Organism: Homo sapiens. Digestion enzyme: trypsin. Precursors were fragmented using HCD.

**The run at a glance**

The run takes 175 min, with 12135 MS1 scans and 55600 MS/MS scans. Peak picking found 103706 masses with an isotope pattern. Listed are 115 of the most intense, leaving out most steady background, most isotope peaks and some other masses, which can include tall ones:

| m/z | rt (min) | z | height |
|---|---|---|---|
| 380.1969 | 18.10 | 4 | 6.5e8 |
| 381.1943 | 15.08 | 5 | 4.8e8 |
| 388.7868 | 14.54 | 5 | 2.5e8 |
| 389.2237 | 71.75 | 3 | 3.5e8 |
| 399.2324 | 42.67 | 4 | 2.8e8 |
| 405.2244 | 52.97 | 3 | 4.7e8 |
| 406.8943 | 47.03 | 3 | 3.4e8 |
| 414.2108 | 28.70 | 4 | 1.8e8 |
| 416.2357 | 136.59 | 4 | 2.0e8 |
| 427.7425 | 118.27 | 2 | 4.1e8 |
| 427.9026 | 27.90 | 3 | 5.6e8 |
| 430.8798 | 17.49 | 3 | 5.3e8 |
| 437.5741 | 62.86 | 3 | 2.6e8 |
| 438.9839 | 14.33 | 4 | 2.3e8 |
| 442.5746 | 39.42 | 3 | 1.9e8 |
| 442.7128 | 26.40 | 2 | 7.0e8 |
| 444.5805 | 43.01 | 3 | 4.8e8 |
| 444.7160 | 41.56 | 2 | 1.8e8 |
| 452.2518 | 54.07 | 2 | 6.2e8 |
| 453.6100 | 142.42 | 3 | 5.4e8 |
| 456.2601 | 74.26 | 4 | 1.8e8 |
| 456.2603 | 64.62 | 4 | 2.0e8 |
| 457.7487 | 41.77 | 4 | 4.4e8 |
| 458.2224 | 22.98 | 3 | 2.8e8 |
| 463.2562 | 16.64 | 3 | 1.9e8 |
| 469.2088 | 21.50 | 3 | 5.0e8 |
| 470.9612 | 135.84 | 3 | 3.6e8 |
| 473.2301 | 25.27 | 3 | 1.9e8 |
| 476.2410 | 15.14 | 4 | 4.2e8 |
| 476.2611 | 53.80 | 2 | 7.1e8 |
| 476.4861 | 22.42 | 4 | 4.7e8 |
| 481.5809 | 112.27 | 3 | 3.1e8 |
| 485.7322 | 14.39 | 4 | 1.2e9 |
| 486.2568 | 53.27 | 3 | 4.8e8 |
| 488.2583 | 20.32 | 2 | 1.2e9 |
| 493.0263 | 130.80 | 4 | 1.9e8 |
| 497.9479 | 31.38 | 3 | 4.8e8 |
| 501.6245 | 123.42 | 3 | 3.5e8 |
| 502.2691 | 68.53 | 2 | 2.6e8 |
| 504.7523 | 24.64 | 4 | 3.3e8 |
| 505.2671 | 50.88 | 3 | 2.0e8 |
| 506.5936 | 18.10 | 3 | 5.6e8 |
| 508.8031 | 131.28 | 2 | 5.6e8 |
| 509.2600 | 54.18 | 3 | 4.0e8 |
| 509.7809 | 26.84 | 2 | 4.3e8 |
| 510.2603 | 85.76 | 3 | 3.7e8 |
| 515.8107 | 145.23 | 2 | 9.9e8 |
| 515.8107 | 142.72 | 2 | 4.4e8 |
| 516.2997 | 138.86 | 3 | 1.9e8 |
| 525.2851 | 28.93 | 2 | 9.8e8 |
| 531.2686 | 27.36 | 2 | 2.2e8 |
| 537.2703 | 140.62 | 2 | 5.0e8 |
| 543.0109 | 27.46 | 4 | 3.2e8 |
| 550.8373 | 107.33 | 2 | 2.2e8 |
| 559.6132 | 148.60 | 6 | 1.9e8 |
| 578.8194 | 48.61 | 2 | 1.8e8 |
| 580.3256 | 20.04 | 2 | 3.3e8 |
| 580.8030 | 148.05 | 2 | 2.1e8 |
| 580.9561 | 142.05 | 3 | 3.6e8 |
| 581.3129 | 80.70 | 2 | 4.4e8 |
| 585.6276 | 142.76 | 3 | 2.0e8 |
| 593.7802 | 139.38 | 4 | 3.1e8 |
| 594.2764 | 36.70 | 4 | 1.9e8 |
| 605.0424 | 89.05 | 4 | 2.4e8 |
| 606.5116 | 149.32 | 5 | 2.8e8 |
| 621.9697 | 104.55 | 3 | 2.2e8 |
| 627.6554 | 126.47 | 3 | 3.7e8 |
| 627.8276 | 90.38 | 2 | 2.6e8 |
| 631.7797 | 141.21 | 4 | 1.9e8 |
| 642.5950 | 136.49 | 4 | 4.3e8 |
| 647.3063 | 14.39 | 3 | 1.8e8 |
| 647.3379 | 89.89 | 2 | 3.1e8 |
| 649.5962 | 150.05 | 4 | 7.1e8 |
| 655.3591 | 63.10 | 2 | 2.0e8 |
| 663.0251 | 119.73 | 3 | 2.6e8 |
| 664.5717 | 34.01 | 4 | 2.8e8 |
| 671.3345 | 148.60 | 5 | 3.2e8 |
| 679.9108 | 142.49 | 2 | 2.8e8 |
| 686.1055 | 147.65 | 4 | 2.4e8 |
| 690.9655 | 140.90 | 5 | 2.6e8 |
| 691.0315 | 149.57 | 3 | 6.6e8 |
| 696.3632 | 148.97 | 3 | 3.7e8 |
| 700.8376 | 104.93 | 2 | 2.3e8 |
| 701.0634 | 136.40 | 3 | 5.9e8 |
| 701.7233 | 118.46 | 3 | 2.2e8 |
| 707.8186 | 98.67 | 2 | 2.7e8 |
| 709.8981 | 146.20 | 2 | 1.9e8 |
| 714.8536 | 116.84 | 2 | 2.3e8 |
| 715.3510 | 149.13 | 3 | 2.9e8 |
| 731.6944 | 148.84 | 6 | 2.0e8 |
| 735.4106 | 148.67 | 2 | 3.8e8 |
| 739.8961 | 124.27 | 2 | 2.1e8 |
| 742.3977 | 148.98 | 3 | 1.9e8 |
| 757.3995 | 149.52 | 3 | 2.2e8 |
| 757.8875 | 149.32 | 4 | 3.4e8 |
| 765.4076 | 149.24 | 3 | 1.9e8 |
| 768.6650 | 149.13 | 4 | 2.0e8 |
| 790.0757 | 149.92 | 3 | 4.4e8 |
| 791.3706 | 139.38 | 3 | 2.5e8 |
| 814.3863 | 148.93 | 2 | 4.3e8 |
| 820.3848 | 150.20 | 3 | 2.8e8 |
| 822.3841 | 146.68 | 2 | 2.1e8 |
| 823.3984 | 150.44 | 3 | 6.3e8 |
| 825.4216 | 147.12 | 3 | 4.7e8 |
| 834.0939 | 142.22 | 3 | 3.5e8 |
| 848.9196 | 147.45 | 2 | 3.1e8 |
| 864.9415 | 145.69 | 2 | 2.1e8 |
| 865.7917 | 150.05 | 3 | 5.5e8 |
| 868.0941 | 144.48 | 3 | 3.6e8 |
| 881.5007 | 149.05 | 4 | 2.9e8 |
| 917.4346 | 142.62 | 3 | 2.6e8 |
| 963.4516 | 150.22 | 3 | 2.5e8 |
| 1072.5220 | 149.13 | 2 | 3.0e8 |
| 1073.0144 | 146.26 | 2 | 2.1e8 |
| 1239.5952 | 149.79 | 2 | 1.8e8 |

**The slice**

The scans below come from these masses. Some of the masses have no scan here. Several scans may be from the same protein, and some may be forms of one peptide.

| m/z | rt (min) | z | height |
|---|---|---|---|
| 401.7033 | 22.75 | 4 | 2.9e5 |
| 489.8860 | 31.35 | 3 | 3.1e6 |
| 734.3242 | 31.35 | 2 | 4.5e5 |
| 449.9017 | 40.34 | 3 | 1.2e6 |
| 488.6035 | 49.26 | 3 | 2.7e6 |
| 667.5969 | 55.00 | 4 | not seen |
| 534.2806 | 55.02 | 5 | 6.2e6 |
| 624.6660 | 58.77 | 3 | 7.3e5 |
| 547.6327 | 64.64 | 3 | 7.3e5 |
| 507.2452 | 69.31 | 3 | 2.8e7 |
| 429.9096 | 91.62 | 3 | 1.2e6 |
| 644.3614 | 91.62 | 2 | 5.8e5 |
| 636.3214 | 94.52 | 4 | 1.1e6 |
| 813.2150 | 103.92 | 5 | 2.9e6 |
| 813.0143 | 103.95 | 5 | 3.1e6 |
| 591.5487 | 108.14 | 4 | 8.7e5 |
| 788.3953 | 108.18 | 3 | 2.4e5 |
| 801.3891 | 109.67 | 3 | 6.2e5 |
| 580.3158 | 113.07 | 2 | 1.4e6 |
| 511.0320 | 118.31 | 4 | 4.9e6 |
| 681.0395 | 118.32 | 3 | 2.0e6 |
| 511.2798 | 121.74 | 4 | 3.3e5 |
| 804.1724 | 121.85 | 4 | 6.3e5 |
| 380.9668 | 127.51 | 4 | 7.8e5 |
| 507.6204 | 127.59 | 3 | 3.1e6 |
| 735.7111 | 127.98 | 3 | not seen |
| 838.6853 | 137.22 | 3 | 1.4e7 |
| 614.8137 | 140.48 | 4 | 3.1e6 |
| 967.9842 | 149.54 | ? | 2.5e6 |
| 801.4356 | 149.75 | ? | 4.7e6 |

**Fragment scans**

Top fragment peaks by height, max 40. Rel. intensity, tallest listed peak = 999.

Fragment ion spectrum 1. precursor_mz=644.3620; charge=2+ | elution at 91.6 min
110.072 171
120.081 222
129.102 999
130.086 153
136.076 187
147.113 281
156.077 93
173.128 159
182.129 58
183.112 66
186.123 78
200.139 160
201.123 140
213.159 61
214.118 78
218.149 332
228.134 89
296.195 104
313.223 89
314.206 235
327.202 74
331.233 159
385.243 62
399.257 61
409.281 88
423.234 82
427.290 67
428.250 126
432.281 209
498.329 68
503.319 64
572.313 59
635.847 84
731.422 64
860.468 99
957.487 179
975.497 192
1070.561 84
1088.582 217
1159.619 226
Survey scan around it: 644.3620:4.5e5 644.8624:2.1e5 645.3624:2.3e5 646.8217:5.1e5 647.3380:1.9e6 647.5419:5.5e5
Call: KAIDEDLTALAK (confident)
Annotation: y1-H2O = 129.102, y1-NH3 = 130.086, y1 = 147.113, b2-H2O = 182.129, b2-NH3 = 183.112, b2 = 200.139, y2-NH3 = 201.123, y2 = 218.149, b3-NH3 = 296.195, b3 = 313.223, y3-NH3 = 314.206, y3 = 331.233, y4-NH3 = 385.243, int(LTAL) = 399.257, b4 = 428.250, y5 = 503.319, precursor-NH3^2+ = 635.847, y7 = 731.422, y8 = 860.468, b9 = 957.487, y9 = 975.497, b10 = 1070.561, y10 = 1088.582, y11 = 1159.619

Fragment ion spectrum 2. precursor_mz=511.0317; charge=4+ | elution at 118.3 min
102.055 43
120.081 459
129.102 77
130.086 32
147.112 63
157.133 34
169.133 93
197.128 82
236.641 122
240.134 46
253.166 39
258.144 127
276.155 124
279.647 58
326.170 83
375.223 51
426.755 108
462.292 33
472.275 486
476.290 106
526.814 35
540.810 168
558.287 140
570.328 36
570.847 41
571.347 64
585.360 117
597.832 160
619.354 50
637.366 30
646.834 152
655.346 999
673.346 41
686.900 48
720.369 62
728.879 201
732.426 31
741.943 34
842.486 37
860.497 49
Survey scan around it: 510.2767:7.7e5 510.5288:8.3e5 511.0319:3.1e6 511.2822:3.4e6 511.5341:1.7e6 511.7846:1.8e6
Call: LRPRSIEVENDFLPVEK (confident)
Annotation: imm(E) = 102.055, imm(F) = 120.081, y1-H2O = 129.102, y1-NH3 = 130.086, y1 = 147.112, int(PV-CO) = 169.133, int(PV) = 197.128, y4^2+ = 236.641, b2-NH3 = 253.166, y2-H2O = 258.144, y2 = 276.155, int(PVE) = 326.170, y3 = 375.223, b7^2+ = 426.755, y4 = 472.275, b8^2+ = 476.290, b9^2+ = 540.810, y5 = 585.360, b10^2+ = 597.832, b11-NH3^2+ = 646.834, b11^2+ = 655.346, b12-NH3^2+ = 720.369, b12^2+ = 728.879, y6 = 732.426

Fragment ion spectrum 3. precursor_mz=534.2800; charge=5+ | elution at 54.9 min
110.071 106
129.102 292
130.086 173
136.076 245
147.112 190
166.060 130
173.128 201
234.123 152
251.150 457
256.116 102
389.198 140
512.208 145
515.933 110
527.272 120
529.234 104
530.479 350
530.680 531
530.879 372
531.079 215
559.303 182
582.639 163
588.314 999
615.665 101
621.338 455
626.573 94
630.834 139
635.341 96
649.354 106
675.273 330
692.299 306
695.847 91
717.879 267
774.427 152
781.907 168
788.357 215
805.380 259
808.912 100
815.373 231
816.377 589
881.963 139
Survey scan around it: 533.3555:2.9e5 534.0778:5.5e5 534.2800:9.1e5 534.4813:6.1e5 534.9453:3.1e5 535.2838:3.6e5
Call: QERDYLVSLQHQRQEQRPVEK picked at isotope +1 (probable)
Annotation: imm(H) = 110.071, y1-H2O = 129.102, y1-NH3 = 130.086, imm(Y) = 136.076, y1 = 147.112, b4-H2O^2+ = 256.116, b4-NH3 = 512.208, b4 = 529.234, precursor-H2O^5+ = 530.479, precursor-NH3^5+ = 530.680, precursor-NH3^5+ isotope = 530.879, precursor-NH3^5+ 2nd isotope = 531.079, y13^3+ = 559.303, y14^3+ = 588.314, y15^3+ = 621.338, y10^2+ = 649.354, b5-NH3 = 675.273, b5 = 692.299, y11^2+ = 717.879, y12^2+ = 781.907, b6-NH3 = 788.357, b6 = 805.380, y14^2+ = 881.963

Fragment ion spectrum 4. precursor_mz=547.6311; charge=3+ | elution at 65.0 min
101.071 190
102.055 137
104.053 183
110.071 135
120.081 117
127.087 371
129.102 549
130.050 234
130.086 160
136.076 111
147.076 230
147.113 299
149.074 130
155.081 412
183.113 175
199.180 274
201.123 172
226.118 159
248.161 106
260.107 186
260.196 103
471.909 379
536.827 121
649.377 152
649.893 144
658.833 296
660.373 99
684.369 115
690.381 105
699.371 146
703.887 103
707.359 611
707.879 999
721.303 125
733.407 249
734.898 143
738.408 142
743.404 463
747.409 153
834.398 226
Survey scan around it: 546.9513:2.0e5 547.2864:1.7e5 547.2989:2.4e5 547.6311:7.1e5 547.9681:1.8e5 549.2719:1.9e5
Call: LLPPDFEKEGNRPK picked at isotope +1 (possible)
Annotation: imm(E) = 102.055, imm(F) = 120.081, y1-H2O = 129.102, y1-NH3 = 130.086, y1 = 147.113, a2 = 199.180, y12^3+ = 471.909, y11^2+ = 658.833, y12^2+ = 707.359

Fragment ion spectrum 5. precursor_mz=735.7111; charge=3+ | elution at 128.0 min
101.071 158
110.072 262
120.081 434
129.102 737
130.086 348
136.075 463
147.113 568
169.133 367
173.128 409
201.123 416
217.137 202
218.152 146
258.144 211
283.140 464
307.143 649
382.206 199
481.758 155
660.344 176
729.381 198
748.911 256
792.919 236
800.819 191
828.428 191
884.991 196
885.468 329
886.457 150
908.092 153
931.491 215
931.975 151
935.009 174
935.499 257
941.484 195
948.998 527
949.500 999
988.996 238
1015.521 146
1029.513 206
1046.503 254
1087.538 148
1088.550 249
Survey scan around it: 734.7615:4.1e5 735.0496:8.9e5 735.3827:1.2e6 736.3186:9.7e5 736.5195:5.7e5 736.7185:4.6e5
Call: RLQLQMDN(+0.98)LESRVALEC(+57.02)K picked at isotope +1 (possible); else RLQ(+0.98)LQMDNLESRVALEC(+57.02)K picked at isotope +1 (unlikely)
Annotation under the best match: imm(Q) = 101.071, y1-H2O = 129.102, y1-NH3 = 130.086, y1 = 147.113, y2 = 307.143, y8^2+ = 481.758, y11^2+ = 660.344, precursor-H2O^3+ = 729.381, b13^2+ = 792.919, b14^2+ = 828.428, b7 = 885.468, b16^2+ = 949.500, y17-H2O^2+ = 1015.521, b17^2+ = 1029.513

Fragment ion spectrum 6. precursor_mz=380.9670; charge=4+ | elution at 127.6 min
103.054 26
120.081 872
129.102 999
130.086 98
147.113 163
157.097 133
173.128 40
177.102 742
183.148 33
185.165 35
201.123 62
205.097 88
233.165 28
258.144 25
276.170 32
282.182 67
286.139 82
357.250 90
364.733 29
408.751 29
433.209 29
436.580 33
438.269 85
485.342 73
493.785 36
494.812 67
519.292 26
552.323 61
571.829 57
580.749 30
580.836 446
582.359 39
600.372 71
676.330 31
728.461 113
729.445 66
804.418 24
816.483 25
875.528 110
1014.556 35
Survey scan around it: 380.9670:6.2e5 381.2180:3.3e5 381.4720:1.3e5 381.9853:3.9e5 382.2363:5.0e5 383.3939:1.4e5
Call: GVGFGDIFKDKPIK (confident)
Annotation: imm(F) = 120.081, a2 = 129.102, y1-NH3 = 130.086, y1 = 147.113, b2 = 157.097, int(GF-CO) = 177.102, int(GF) = 205.097, int(FK) = 276.170, int(GDI) = 286.139, y3 = 357.250, y6^2+ = 364.733, int(FGDI) = 433.209, y11^3+ = 436.580, y7^2+ = 438.269, y4 = 485.342, y8^2+ = 494.812, int(FKDK) = 519.292, y9^2+ = 552.323, y10-H2O^2+ = 571.829, y10^2+ = 580.836, y5-H2O = 582.359, y5 = 600.372, y6 = 728.461, y7 = 875.528

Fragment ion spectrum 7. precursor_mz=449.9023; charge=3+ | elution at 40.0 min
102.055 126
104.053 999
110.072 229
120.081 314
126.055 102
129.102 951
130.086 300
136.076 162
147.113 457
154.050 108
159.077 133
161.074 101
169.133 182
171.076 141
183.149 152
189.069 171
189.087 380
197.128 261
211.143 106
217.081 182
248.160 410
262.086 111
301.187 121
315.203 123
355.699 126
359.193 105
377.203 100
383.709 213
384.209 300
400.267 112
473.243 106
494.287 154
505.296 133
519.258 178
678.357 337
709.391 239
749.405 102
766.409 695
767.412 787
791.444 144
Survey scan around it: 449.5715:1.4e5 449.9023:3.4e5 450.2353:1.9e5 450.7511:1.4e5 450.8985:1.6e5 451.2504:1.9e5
Call: SEGSPVLPHEPAK (confident)
Annotation: imm(E) = 102.055, imm(H) = 110.072, y1-H2O = 129.102, y1-NH3 = 130.086, y1 = 147.113, a2 = 189.087, b2 = 217.081, y3 = 315.203, y9^2+ = 494.287, y6 = 678.357, y7 = 791.444

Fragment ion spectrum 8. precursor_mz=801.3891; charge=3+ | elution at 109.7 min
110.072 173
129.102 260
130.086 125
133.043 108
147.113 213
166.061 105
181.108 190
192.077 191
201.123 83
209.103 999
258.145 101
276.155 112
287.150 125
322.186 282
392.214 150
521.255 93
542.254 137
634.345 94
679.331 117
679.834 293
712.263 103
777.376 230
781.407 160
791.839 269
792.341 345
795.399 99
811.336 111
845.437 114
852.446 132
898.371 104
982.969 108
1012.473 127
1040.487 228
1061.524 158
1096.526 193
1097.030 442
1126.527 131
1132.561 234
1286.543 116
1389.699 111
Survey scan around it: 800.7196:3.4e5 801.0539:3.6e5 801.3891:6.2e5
Call: AHLDC(+57.02)DVSLGTVADESQRAVEK picked at isotope +2 (confident)
Annotation: imm(H) = 110.072, y1-H2O = 129.102, y1-NH3 = 130.086, imm(C(cam)) = 133.043, y1 = 147.113, a2 = 181.108, int(SL) = 201.123, b2 = 209.103, y2-H2O = 258.145, y2 = 276.155, b3 = 322.186, b6 = 712.263, b15^2+ = 792.341, y15^2+ = 795.399, b7 = 811.336, b8 = 898.371, y9 = 1061.524, y20^2+ = 1096.526, y20^2+ isotope = 1097.030, y10 = 1132.561, y13 = 1389.699

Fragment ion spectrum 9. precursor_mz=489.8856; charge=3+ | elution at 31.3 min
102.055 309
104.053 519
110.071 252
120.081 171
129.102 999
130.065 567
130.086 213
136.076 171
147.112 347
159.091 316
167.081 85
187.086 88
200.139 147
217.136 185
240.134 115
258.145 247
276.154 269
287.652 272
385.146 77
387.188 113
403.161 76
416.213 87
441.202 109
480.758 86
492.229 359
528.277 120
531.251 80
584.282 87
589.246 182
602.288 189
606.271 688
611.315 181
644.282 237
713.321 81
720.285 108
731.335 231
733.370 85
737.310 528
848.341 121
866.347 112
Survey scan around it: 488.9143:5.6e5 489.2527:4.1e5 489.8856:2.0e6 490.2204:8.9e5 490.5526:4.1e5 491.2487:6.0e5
Call: AKESWEMNSEEK (confident)
Annotation: imm(E) = 102.055, imm(M) = 104.053, y1-H2O = 129.102, y1-NH3 = 130.086, y1 = 147.112, imm(W) = 159.091, b2 = 200.139, y2-H2O = 258.145, y2 = 276.154, y3-H2O = 387.188, int(ESW) = 403.161, b4 = 416.213, y4 = 492.229, int(KESW) = 531.251, b5-H2O = 584.282, y5-NH3 = 589.246, b5 = 602.288, y5 = 606.271, b6-H2O = 713.321, y6-NH3 = 720.285, b6 = 731.335, y6 = 737.310, y7-H2O = 848.341, y7 = 866.347

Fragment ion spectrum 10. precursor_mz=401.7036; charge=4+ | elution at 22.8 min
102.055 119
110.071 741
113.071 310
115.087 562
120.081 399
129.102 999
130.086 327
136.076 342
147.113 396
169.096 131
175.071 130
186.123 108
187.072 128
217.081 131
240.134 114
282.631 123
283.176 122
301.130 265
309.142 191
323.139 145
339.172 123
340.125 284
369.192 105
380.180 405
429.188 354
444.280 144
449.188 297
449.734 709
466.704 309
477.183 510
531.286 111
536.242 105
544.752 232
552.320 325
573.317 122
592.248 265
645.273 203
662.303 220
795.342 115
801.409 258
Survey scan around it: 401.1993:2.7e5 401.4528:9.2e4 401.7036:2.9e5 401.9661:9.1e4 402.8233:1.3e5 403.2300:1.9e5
Call: YHQYIPPDQKGEK picked at isotope +1 (confident)
Annotation: imm(E) = 102.055, imm(H) = 110.071, y1-H2O = 129.102, y1-NH3 = 130.086, imm(Y) = 136.076, y1 = 147.113, b2 = 301.130, b3 = 429.188, y8^2+ = 449.734, b4 = 592.248, y7 = 801.409

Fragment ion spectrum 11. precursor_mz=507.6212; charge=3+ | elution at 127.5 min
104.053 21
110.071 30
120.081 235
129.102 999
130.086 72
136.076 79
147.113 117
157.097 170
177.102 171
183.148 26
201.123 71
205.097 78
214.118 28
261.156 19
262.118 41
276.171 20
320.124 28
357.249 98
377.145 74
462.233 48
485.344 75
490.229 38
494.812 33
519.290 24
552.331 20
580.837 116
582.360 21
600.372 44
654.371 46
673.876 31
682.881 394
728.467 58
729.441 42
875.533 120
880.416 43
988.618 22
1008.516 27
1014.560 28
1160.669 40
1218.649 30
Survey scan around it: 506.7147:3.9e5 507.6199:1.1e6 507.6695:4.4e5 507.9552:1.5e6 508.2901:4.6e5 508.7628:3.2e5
The same neutral mass as scan 6, in a different charge state and at about the same time. The peaks in common include that scan's y3, y4, y5, y6, y7, y8^2+, y9^2+ and y10^2+.
Call: GVGFGDIFKDKPIK (confident)
Annotation: imm(F) = 120.081, a2 = 129.102, y1-NH3 = 130.086, y1 = 147.113, b2 = 157.097, int(GF-CO) = 177.102, int(GF) = 205.097, b3 = 214.118, int(GFG) = 262.118, int(FK) = 276.171, int(FGD) = 320.124, y3 = 357.249, int(GFGD) = 377.145, y4 = 485.344, y8^2+ = 494.812, int(FKDK) = 519.290, y9^2+ = 552.331, y10^2+ = 580.837, y5-H2O = 582.360, y5 = 600.372, y11^2+ = 654.371, y12-H2O^2+ = 673.876, y12^2+ = 682.881, y6 = 728.467, y7 = 875.533, y8 = 988.618, y10 = 1160.669

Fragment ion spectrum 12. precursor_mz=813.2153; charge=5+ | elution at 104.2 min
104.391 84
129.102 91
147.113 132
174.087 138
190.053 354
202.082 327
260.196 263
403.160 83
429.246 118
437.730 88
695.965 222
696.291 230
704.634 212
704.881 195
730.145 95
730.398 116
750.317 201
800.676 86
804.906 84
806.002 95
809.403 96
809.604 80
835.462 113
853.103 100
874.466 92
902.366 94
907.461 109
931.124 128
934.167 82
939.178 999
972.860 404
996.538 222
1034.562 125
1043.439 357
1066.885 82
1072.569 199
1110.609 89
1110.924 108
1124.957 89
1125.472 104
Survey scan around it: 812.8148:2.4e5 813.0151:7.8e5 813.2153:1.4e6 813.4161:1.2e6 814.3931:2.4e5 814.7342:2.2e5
Call: NSNSGNSALNNATPNTPRQNTSTPVRKPGPLPSSLDDLK picked at isotope +2 (likely)
Annotation: y1-H2O = 129.102, y1 = 147.113, a2 = 174.087, b2 = 202.082, y2 = 260.196, b4 = 403.160, y8^2+ = 437.730, precursor-NH3^5+ = 809.403, precursor-NH3^5+ isotope = 809.604, y8 = 874.466, y26^3+ = 939.178, y27^3+ = 972.860, y28^3+ = 996.538, y29^3+ = 1034.562, y30^3+ = 1072.569

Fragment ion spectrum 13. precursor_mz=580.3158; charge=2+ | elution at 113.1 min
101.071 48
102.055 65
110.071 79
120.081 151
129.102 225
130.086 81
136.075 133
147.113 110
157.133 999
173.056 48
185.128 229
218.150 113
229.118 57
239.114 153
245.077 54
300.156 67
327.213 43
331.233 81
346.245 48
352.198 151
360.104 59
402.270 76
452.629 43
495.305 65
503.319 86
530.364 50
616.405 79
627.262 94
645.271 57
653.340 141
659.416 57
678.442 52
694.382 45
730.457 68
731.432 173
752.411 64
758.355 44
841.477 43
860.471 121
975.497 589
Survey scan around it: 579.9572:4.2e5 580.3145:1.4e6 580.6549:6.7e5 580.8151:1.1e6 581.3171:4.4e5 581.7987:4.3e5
Relative to scan 1, the neutral mass is about 128.09 Da lighter. Recurring here: scan 1's y1, y2, y3, y5, y7, y8 and y9. Shifted by that mass: that scan's b3 to 185.128 (b2 here), b4 to 300.156 (b3 here).
Call: AIDEDLTALAK (confident)
Annotation: imm(E) = 102.055, y1-H2O = 129.102, y1-NH3 = 130.086, y1 = 147.113, a2 = 157.133, b2 = 185.128, y2 = 218.150, int(ID) = 229.118, int(DE) = 245.077, b3 = 300.156, y3 = 331.233, int(DED) = 360.104, y4 = 402.270, y5 = 503.319, y6 = 616.405, y7 = 731.432, b7 = 758.355, y8 = 860.471, y9 = 975.497
Likely co-fragmented peptide: THLPGFVEQAEALKAK (3+, m/z 580.32): b2 = 239.114, y3 = 346.245, b3 = 352.198, y5 = 530.364, b6 = 653.340, b7 = 752.411

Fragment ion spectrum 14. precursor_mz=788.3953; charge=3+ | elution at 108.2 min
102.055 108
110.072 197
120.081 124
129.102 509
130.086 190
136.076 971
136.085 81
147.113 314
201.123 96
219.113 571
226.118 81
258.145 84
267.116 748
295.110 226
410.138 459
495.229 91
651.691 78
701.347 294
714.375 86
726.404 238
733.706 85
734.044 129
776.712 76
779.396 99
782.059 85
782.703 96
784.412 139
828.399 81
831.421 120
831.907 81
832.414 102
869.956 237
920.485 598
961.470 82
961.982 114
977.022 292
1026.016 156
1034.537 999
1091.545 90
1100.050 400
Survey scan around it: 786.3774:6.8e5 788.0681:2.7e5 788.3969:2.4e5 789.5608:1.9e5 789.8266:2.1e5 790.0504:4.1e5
Call: YMDITGTEPRIIRDPEAQEK picked at isotope +1 (probable)
Annotation: imm(E) = 102.055, y1-H2O = 129.102, y1-NH3 = 130.086, imm(Y) = 136.076, y1 = 147.113, y2-H2O = 258.145, a2 = 267.116, b2 = 295.110, b3 = 410.138, y6 = 701.347, y12^2+ = 726.404, y19^3+ = 733.706, y19^3+ isotope = 734.044, precursor-H2O^3+ = 782.059, b14^2+ = 831.421, y15^2+ = 869.956, y16^2+ = 920.485, y17^2+ = 977.022, y18-NH3^2+ = 1026.016, y18^2+ = 1034.537, y19-NH3^2+ = 1091.545, y19^2+ = 1100.050

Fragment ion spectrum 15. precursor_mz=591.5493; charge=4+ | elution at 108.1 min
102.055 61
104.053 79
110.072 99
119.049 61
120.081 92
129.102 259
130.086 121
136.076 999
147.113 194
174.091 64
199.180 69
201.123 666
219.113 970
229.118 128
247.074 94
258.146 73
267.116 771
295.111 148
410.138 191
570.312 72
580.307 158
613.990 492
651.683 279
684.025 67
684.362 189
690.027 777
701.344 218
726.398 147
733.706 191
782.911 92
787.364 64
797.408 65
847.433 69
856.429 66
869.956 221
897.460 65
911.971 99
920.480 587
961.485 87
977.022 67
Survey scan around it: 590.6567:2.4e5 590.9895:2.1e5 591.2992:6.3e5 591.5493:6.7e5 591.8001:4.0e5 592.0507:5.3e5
Call: YMDITGTEPRIIRDPEAQEK picked at isotope +1 (probable)
Annotation: imm(E) = 102.055, imm(M) = 104.053, y1-H2O = 129.102, y1-NH3 = 130.086, imm(Y) = 136.076, y1 = 147.113, int(DI-CO) = 201.123, int(DI) = 229.118, int(MD) = 247.074, y2-H2O = 258.146, a2 = 267.116, b2 = 295.111, b3 = 410.138, y15^3+ = 580.307, y16^3+ = 613.990, y17^3+ = 651.683, y18^3+ = 690.027, y6 = 701.344, y12^2+ = 726.398, y19^3+ = 733.706, y15^2+ = 869.956, y16-NH3^2+ = 911.971, y16^2+ = 920.480, y17^2+ = 977.022

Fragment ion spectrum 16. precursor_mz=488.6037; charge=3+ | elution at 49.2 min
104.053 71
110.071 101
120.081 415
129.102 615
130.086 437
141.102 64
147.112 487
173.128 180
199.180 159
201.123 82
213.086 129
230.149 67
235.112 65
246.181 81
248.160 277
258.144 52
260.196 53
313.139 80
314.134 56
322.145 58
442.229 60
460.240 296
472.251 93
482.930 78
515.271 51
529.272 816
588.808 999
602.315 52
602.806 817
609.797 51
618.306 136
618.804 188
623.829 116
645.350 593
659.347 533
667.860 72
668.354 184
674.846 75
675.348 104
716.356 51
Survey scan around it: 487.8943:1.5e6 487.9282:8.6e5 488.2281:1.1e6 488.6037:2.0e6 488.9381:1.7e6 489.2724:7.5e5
Call: SLERARTENFLK (probable)
Annotation: imm(F) = 120.081, y1-H2O = 129.102, y1-NH3 = 130.086, y1 = 147.112, a2 = 173.128, b2 = 201.123, y2 = 260.196, b8^2+ = 472.251, precursor-NH3^3+ = 482.930, b9^2+ = 529.272, b10^2+ = 602.806, y10-NH3^2+ = 623.829, b11^2+ = 659.347

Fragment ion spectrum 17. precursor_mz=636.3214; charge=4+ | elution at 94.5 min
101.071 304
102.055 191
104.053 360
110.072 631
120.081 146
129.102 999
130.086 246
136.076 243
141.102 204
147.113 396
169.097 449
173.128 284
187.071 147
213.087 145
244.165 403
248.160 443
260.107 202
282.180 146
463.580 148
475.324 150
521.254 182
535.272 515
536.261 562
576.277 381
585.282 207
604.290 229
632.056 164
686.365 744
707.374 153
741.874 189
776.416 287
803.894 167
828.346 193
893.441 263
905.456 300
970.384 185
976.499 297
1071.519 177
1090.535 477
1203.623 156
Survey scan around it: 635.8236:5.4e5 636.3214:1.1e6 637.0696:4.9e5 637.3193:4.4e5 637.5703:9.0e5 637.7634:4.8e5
Call: QQKPLEGEMQPAINAEDADLSKK picked at isotope +2 (probable)
Annotation: a1 = 101.071, imm(E) = 102.055, imm(M) = 104.053, y1-H2O = 129.102, y1-NH3 = 130.086, int(PA-CO) = 141.102, y1 = 147.113, int(PA) = 169.097, int(EG) = 187.071, int(MQ) = 260.107, int(PAI) = 282.180, y4 = 475.324, b9^2+ = 521.254, b10-H2O^2+ = 576.277, b10^2+ = 585.282, y13^2+ = 686.365, b6-NH3 = 707.374, y14-NH3^2+ = 741.874, y7 = 776.416, b8-NH3 = 893.441, y8 = 905.456, y9 = 976.499, y10 = 1090.535, y11 = 1203.623

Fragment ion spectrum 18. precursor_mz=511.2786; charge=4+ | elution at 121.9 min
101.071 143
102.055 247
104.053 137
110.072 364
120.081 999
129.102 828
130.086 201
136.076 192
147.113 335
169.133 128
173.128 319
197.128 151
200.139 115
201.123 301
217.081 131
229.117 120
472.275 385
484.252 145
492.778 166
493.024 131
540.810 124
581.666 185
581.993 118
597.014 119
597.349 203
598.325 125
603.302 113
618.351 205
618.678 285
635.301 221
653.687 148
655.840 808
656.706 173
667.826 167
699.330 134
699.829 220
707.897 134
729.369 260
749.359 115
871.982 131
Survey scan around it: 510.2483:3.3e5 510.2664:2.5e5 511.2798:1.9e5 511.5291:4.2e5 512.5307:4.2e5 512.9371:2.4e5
Relative to scan 2, the neutral mass is about 0.99 Da heavier. The peaks in common include that scan's b9^2+, y1 and y4. Moved by the same mass, divided by the ion's charge: scan 2's b10^2+ to 598.325, b11^2+ to 655.840, b12^2+ to 729.369.
Call: LRPRSIEVEN(+0.98)DFLPVEK (probable)
Annotation: imm(E) = 102.055, imm(F) = 120.081, y1-H2O = 129.102, y1-NH3 = 130.086, y1 = 147.113, y4 = 472.275, b9^2+ = 540.810, b10^2+ = 598.325, b11^2+ = 655.840, b12^2+ = 729.369

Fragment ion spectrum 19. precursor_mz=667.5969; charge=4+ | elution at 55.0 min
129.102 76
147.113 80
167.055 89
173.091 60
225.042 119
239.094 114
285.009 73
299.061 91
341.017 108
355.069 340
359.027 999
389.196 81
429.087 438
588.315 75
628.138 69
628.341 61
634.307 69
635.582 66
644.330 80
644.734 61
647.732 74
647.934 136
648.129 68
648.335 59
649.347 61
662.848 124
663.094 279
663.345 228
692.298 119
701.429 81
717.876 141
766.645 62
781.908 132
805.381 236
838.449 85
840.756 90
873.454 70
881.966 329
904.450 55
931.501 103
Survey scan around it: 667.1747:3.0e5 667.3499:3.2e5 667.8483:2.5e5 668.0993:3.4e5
Call: QERDYLVSLQHQRQEQRPVEK picked at isotope +1 (probable)
Annotation: y1-H2O = 129.102, y1 = 147.113, y14^3+ = 588.315, y10^2+ = 649.347, precursor-H2O^4+ = 662.848, precursor-NH3^4+ = 663.094, precursor-NH3^4+ isotope = 663.345, b5 = 692.298, y11^2+ = 717.876, y12^2+ = 781.908, b6 = 805.381, y13^2+ = 838.449, b20^3+ = 840.756, y14-NH3^2+ = 873.454, y14^2+ = 881.966, b7 = 904.450, y15^2+ = 931.501

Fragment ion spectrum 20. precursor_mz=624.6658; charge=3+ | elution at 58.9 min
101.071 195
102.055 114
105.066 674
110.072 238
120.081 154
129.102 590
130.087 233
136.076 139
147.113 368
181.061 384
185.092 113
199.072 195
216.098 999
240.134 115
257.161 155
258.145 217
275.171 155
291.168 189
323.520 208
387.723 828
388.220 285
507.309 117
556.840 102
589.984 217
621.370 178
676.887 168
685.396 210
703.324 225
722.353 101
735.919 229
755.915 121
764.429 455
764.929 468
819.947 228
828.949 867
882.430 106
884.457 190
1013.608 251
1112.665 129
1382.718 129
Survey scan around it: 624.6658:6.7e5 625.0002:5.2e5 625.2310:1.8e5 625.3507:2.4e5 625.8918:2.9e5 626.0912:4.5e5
Call: SQEGTQEVSVRPSVIQK (confident)
Annotation: imm(Q) = 101.071, imm(E) = 102.055, y1-H2O = 129.102, y1-NH3 = 130.087, y1 = 147.113, int(PS) = 185.092, b2-NH3 = 199.072, b2 = 216.098, y2-H2O = 257.161, y2-NH3 = 258.145, y2 = 275.171, y9^2+ = 507.309, y10^2+ = 556.840, y11^2+ = 621.370, y12-NH3^2+ = 676.887, y12^2+ = 685.396, y13^2+ = 735.919, y14-NH3^2+ = 755.915, y14^2+ = 764.429, y14^2+ isotope = 764.929, y15-H2O^2+ = 819.947, y15^2+ = 828.949, y16-NH3^2+ = 884.457, y9 = 1013.608

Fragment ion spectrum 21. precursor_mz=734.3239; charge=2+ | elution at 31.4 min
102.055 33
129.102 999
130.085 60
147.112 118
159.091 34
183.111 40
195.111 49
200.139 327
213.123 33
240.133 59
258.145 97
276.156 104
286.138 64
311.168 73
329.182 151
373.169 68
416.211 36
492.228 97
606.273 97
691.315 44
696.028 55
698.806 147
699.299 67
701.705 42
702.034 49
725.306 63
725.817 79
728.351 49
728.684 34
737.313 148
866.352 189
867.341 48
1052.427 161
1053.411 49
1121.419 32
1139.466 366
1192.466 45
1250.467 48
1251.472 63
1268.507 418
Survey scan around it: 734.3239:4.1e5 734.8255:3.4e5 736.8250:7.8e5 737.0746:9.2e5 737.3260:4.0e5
The same neutral mass as scan 9, in a different charge state and at about the same time. Recurring here: scan 9's b2, b4, y1, y2, y4, y5, y6 and y7.
Call: AKESWEMNSEEK (confident)
Annotation: imm(E) = 102.055, y1-H2O = 129.102, y1-NH3 = 130.085, y1 = 147.112, imm(W) = 159.091, b2-NH3 = 183.111, b2 = 200.139, y2-H2O = 258.145, y2 = 276.156, b3-H2O = 311.168, b3 = 329.182, b4 = 416.211, y4 = 492.228, y5 = 606.273, y11^2+ = 698.806, precursor-NH3^2+ = 725.817, y6 = 737.313, y7 = 866.352, y8 = 1052.427, y9 = 1139.466, y10-NH3 = 1251.472, y10 = 1268.507

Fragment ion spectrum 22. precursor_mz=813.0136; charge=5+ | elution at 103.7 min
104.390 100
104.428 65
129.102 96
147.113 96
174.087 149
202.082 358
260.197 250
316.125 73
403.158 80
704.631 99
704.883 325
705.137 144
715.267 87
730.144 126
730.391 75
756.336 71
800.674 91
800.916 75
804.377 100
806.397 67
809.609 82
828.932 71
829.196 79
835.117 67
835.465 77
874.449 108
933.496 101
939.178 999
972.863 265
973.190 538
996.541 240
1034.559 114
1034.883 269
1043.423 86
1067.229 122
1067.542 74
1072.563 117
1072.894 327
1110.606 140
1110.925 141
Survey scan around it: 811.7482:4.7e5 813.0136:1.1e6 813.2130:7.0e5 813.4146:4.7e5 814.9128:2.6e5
Call: NSNSGNSALNNATPNTPRQNTSTPVRKPGPLPSSLDDLK picked at isotope +1 (possible); else NSNSGN(+0.98)SALNNATPNTPRQNTSTPVRKPGPLPSSLDDLK (unlikely); else NSNSGNSALN(+0.98)NATPNTPRQNTSTPVRKPGPLPSSLDDLK (unlikely); else NSNSGNSALNN(+0.98)ATPNTPRQNTSTPVRKPGPLPSSLDDLK (unlikely)
Either deamidation, or the instrument picked a heavier isotope.
Annotation under the best match: y1-H2O = 129.102, y1 = 147.113, a2 = 174.087, b2 = 202.082, y2 = 260.197, b3 = 316.125, b4 = 403.158, b8-NH3 = 715.267, y23^3+ = 835.117, y8 = 874.449, y26^3+ = 939.178, y27^3+ = 972.863, y27^3+ isotope = 973.190, y28^3+ = 996.541, y29^3+ = 1034.559, y30^3+ = 1072.563, y30^3+ isotope = 1072.894

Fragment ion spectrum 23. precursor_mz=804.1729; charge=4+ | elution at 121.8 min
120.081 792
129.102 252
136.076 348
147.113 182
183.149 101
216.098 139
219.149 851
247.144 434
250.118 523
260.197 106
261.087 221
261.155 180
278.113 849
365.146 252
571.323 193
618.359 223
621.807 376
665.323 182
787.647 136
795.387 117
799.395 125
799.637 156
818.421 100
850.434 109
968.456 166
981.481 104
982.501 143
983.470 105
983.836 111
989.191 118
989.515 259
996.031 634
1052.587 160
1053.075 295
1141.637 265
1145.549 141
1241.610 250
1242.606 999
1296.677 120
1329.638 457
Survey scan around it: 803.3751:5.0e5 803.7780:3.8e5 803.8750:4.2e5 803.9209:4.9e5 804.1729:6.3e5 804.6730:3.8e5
Call: VFTNSASSNTVLPYQRHPAPAVQQPFINK picked at isotope +2 (probable)
Annotation: imm(F) = 120.081, y1-H2O = 129.102, imm(Y) = 136.076, y1 = 147.113, a2 = 219.149, b2 = 247.144, y2 = 261.155, y10^2+ = 571.323, y5 = 618.359, y17^2+ = 996.031, y10 = 1141.637, y23^2+ = 1296.677

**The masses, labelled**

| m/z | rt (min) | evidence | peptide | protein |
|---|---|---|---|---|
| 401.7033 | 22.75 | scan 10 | YHQYIPPDQKGEK picked at isotope +1 | MRTFB |
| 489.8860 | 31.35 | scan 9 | AKESWEMNSEEK | FKBP4 |
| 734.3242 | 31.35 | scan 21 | AKESWEMNSEEK | FKBP4 |
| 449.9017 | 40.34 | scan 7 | SEGSPVLPHEPAK | TNIK |
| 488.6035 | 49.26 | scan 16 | SLERARTENFLK | MRTFB |
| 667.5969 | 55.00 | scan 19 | QERDYLVSLQHQRQEQRPVEK picked at isotope +1 | TNIK |
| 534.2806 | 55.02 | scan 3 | QERDYLVSLQHQRQEQRPVEK picked at isotope +1 | TNIK |
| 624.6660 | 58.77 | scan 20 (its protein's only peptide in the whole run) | SQEGTQEVSVRPSVIQK | ZDBF2 (rests on one peptide) |
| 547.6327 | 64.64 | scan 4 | LLPPDFEKEGNRPK picked at isotope +1 (uncertain) | SH3KBP1, if the peptide is right |
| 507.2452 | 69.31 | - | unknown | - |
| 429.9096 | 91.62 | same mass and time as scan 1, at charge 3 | KAIDEDLTALAK | TNIK |
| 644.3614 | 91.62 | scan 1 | KAIDEDLTALAK | TNIK |
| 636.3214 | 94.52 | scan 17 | QQKPLEGEMQPAINAEDADLSKK picked at isotope +2 | AKAP5 |
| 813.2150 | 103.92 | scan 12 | NSNSGNSALNNATPNTPRQNTSTPVRKPGPLPSSLDDLK picked at isotope +2 (uncertain) | MRTFB, if the peptide is right |
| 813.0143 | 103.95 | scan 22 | NSNSGNSALNNATPNTPRQNTSTPVRKPGPLPSSLDDLK picked at isotope +1 (uncertain) | MRTFB, if the peptide is right |
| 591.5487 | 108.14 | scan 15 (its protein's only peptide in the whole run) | YMDITGTEPRIIRDPEAQEK picked at isotope +1 | NWD2 (rests on one peptide) |
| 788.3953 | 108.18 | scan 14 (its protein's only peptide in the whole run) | YMDITGTEPRIIRDPEAQEK picked at isotope +1 | NWD2 (rests on one peptide) |
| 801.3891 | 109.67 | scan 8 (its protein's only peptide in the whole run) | AHLDC(+57.02)DVSLGTVADESQRAVEK picked at isotope +2 | ZDBF2 (rests on one peptide) |
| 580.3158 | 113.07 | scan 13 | AIDEDLTALAK | TNIK |
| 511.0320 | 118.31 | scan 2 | LRPRSIEVENDFLPVEK | SH3KBP1 |
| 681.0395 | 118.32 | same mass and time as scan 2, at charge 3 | LRPRSIEVENDFLPVEK | SH3KBP1 |
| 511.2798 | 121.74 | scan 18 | LRPRSIEVEN(+0.98)DFLPVEK | SH3KBP1 |
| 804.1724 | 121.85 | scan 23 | VFTNSASSNTVLPYQRHPAPAVQQPFINK picked at isotope +2 | MRTFB |
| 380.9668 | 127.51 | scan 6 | GVGFGDIFKDKPIK | SH3KBP1 |
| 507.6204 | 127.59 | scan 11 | GVGFGDIFKDKPIK | SH3KBP1 |
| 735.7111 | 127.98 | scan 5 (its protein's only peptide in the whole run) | RLQLQMDN(+0.98)LESRVALEC(+57.02)K picked at isotope +1 (only a guess) | PLXNA1 (or a close relative), if the peptide is right (rests on one peptide) |
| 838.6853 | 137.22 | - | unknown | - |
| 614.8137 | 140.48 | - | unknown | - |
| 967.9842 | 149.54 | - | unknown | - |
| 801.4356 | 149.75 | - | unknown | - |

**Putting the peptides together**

- Scans 1, 3, 7, 13 and 19: 4 peptides of TRAF2 and NCK-interacting protein kinase (TNIK, Q9UKE5). These scans cover residues 495-515, 766-778 and 798-809 of its 1360 residues.
- Scans 2, 6, 11 and 18: 2 peptides of SH3 domain-containing kinase-binding protein 1 (SH3KBP1, Q96B97). These scans cover residues 212-242 of its 665 residues. Scan 4 may belong here too.
- Scans 8 and 20: 2 peptides of DBF4-type zinc finger-containing protein 2 (ZDBF2, Q9HCK1). These scans cover residues 124-140 and 624-645 of its 2354 residues.
- Scans 10, 16 and 23: 3 peptides of Myocardin-related transcription factor B (MRTFB, Q9ULH7). These scans cover residues 76-87, 294-306 and 791-819 of its 1088 residues. Scans 12 and 22 may belong here too.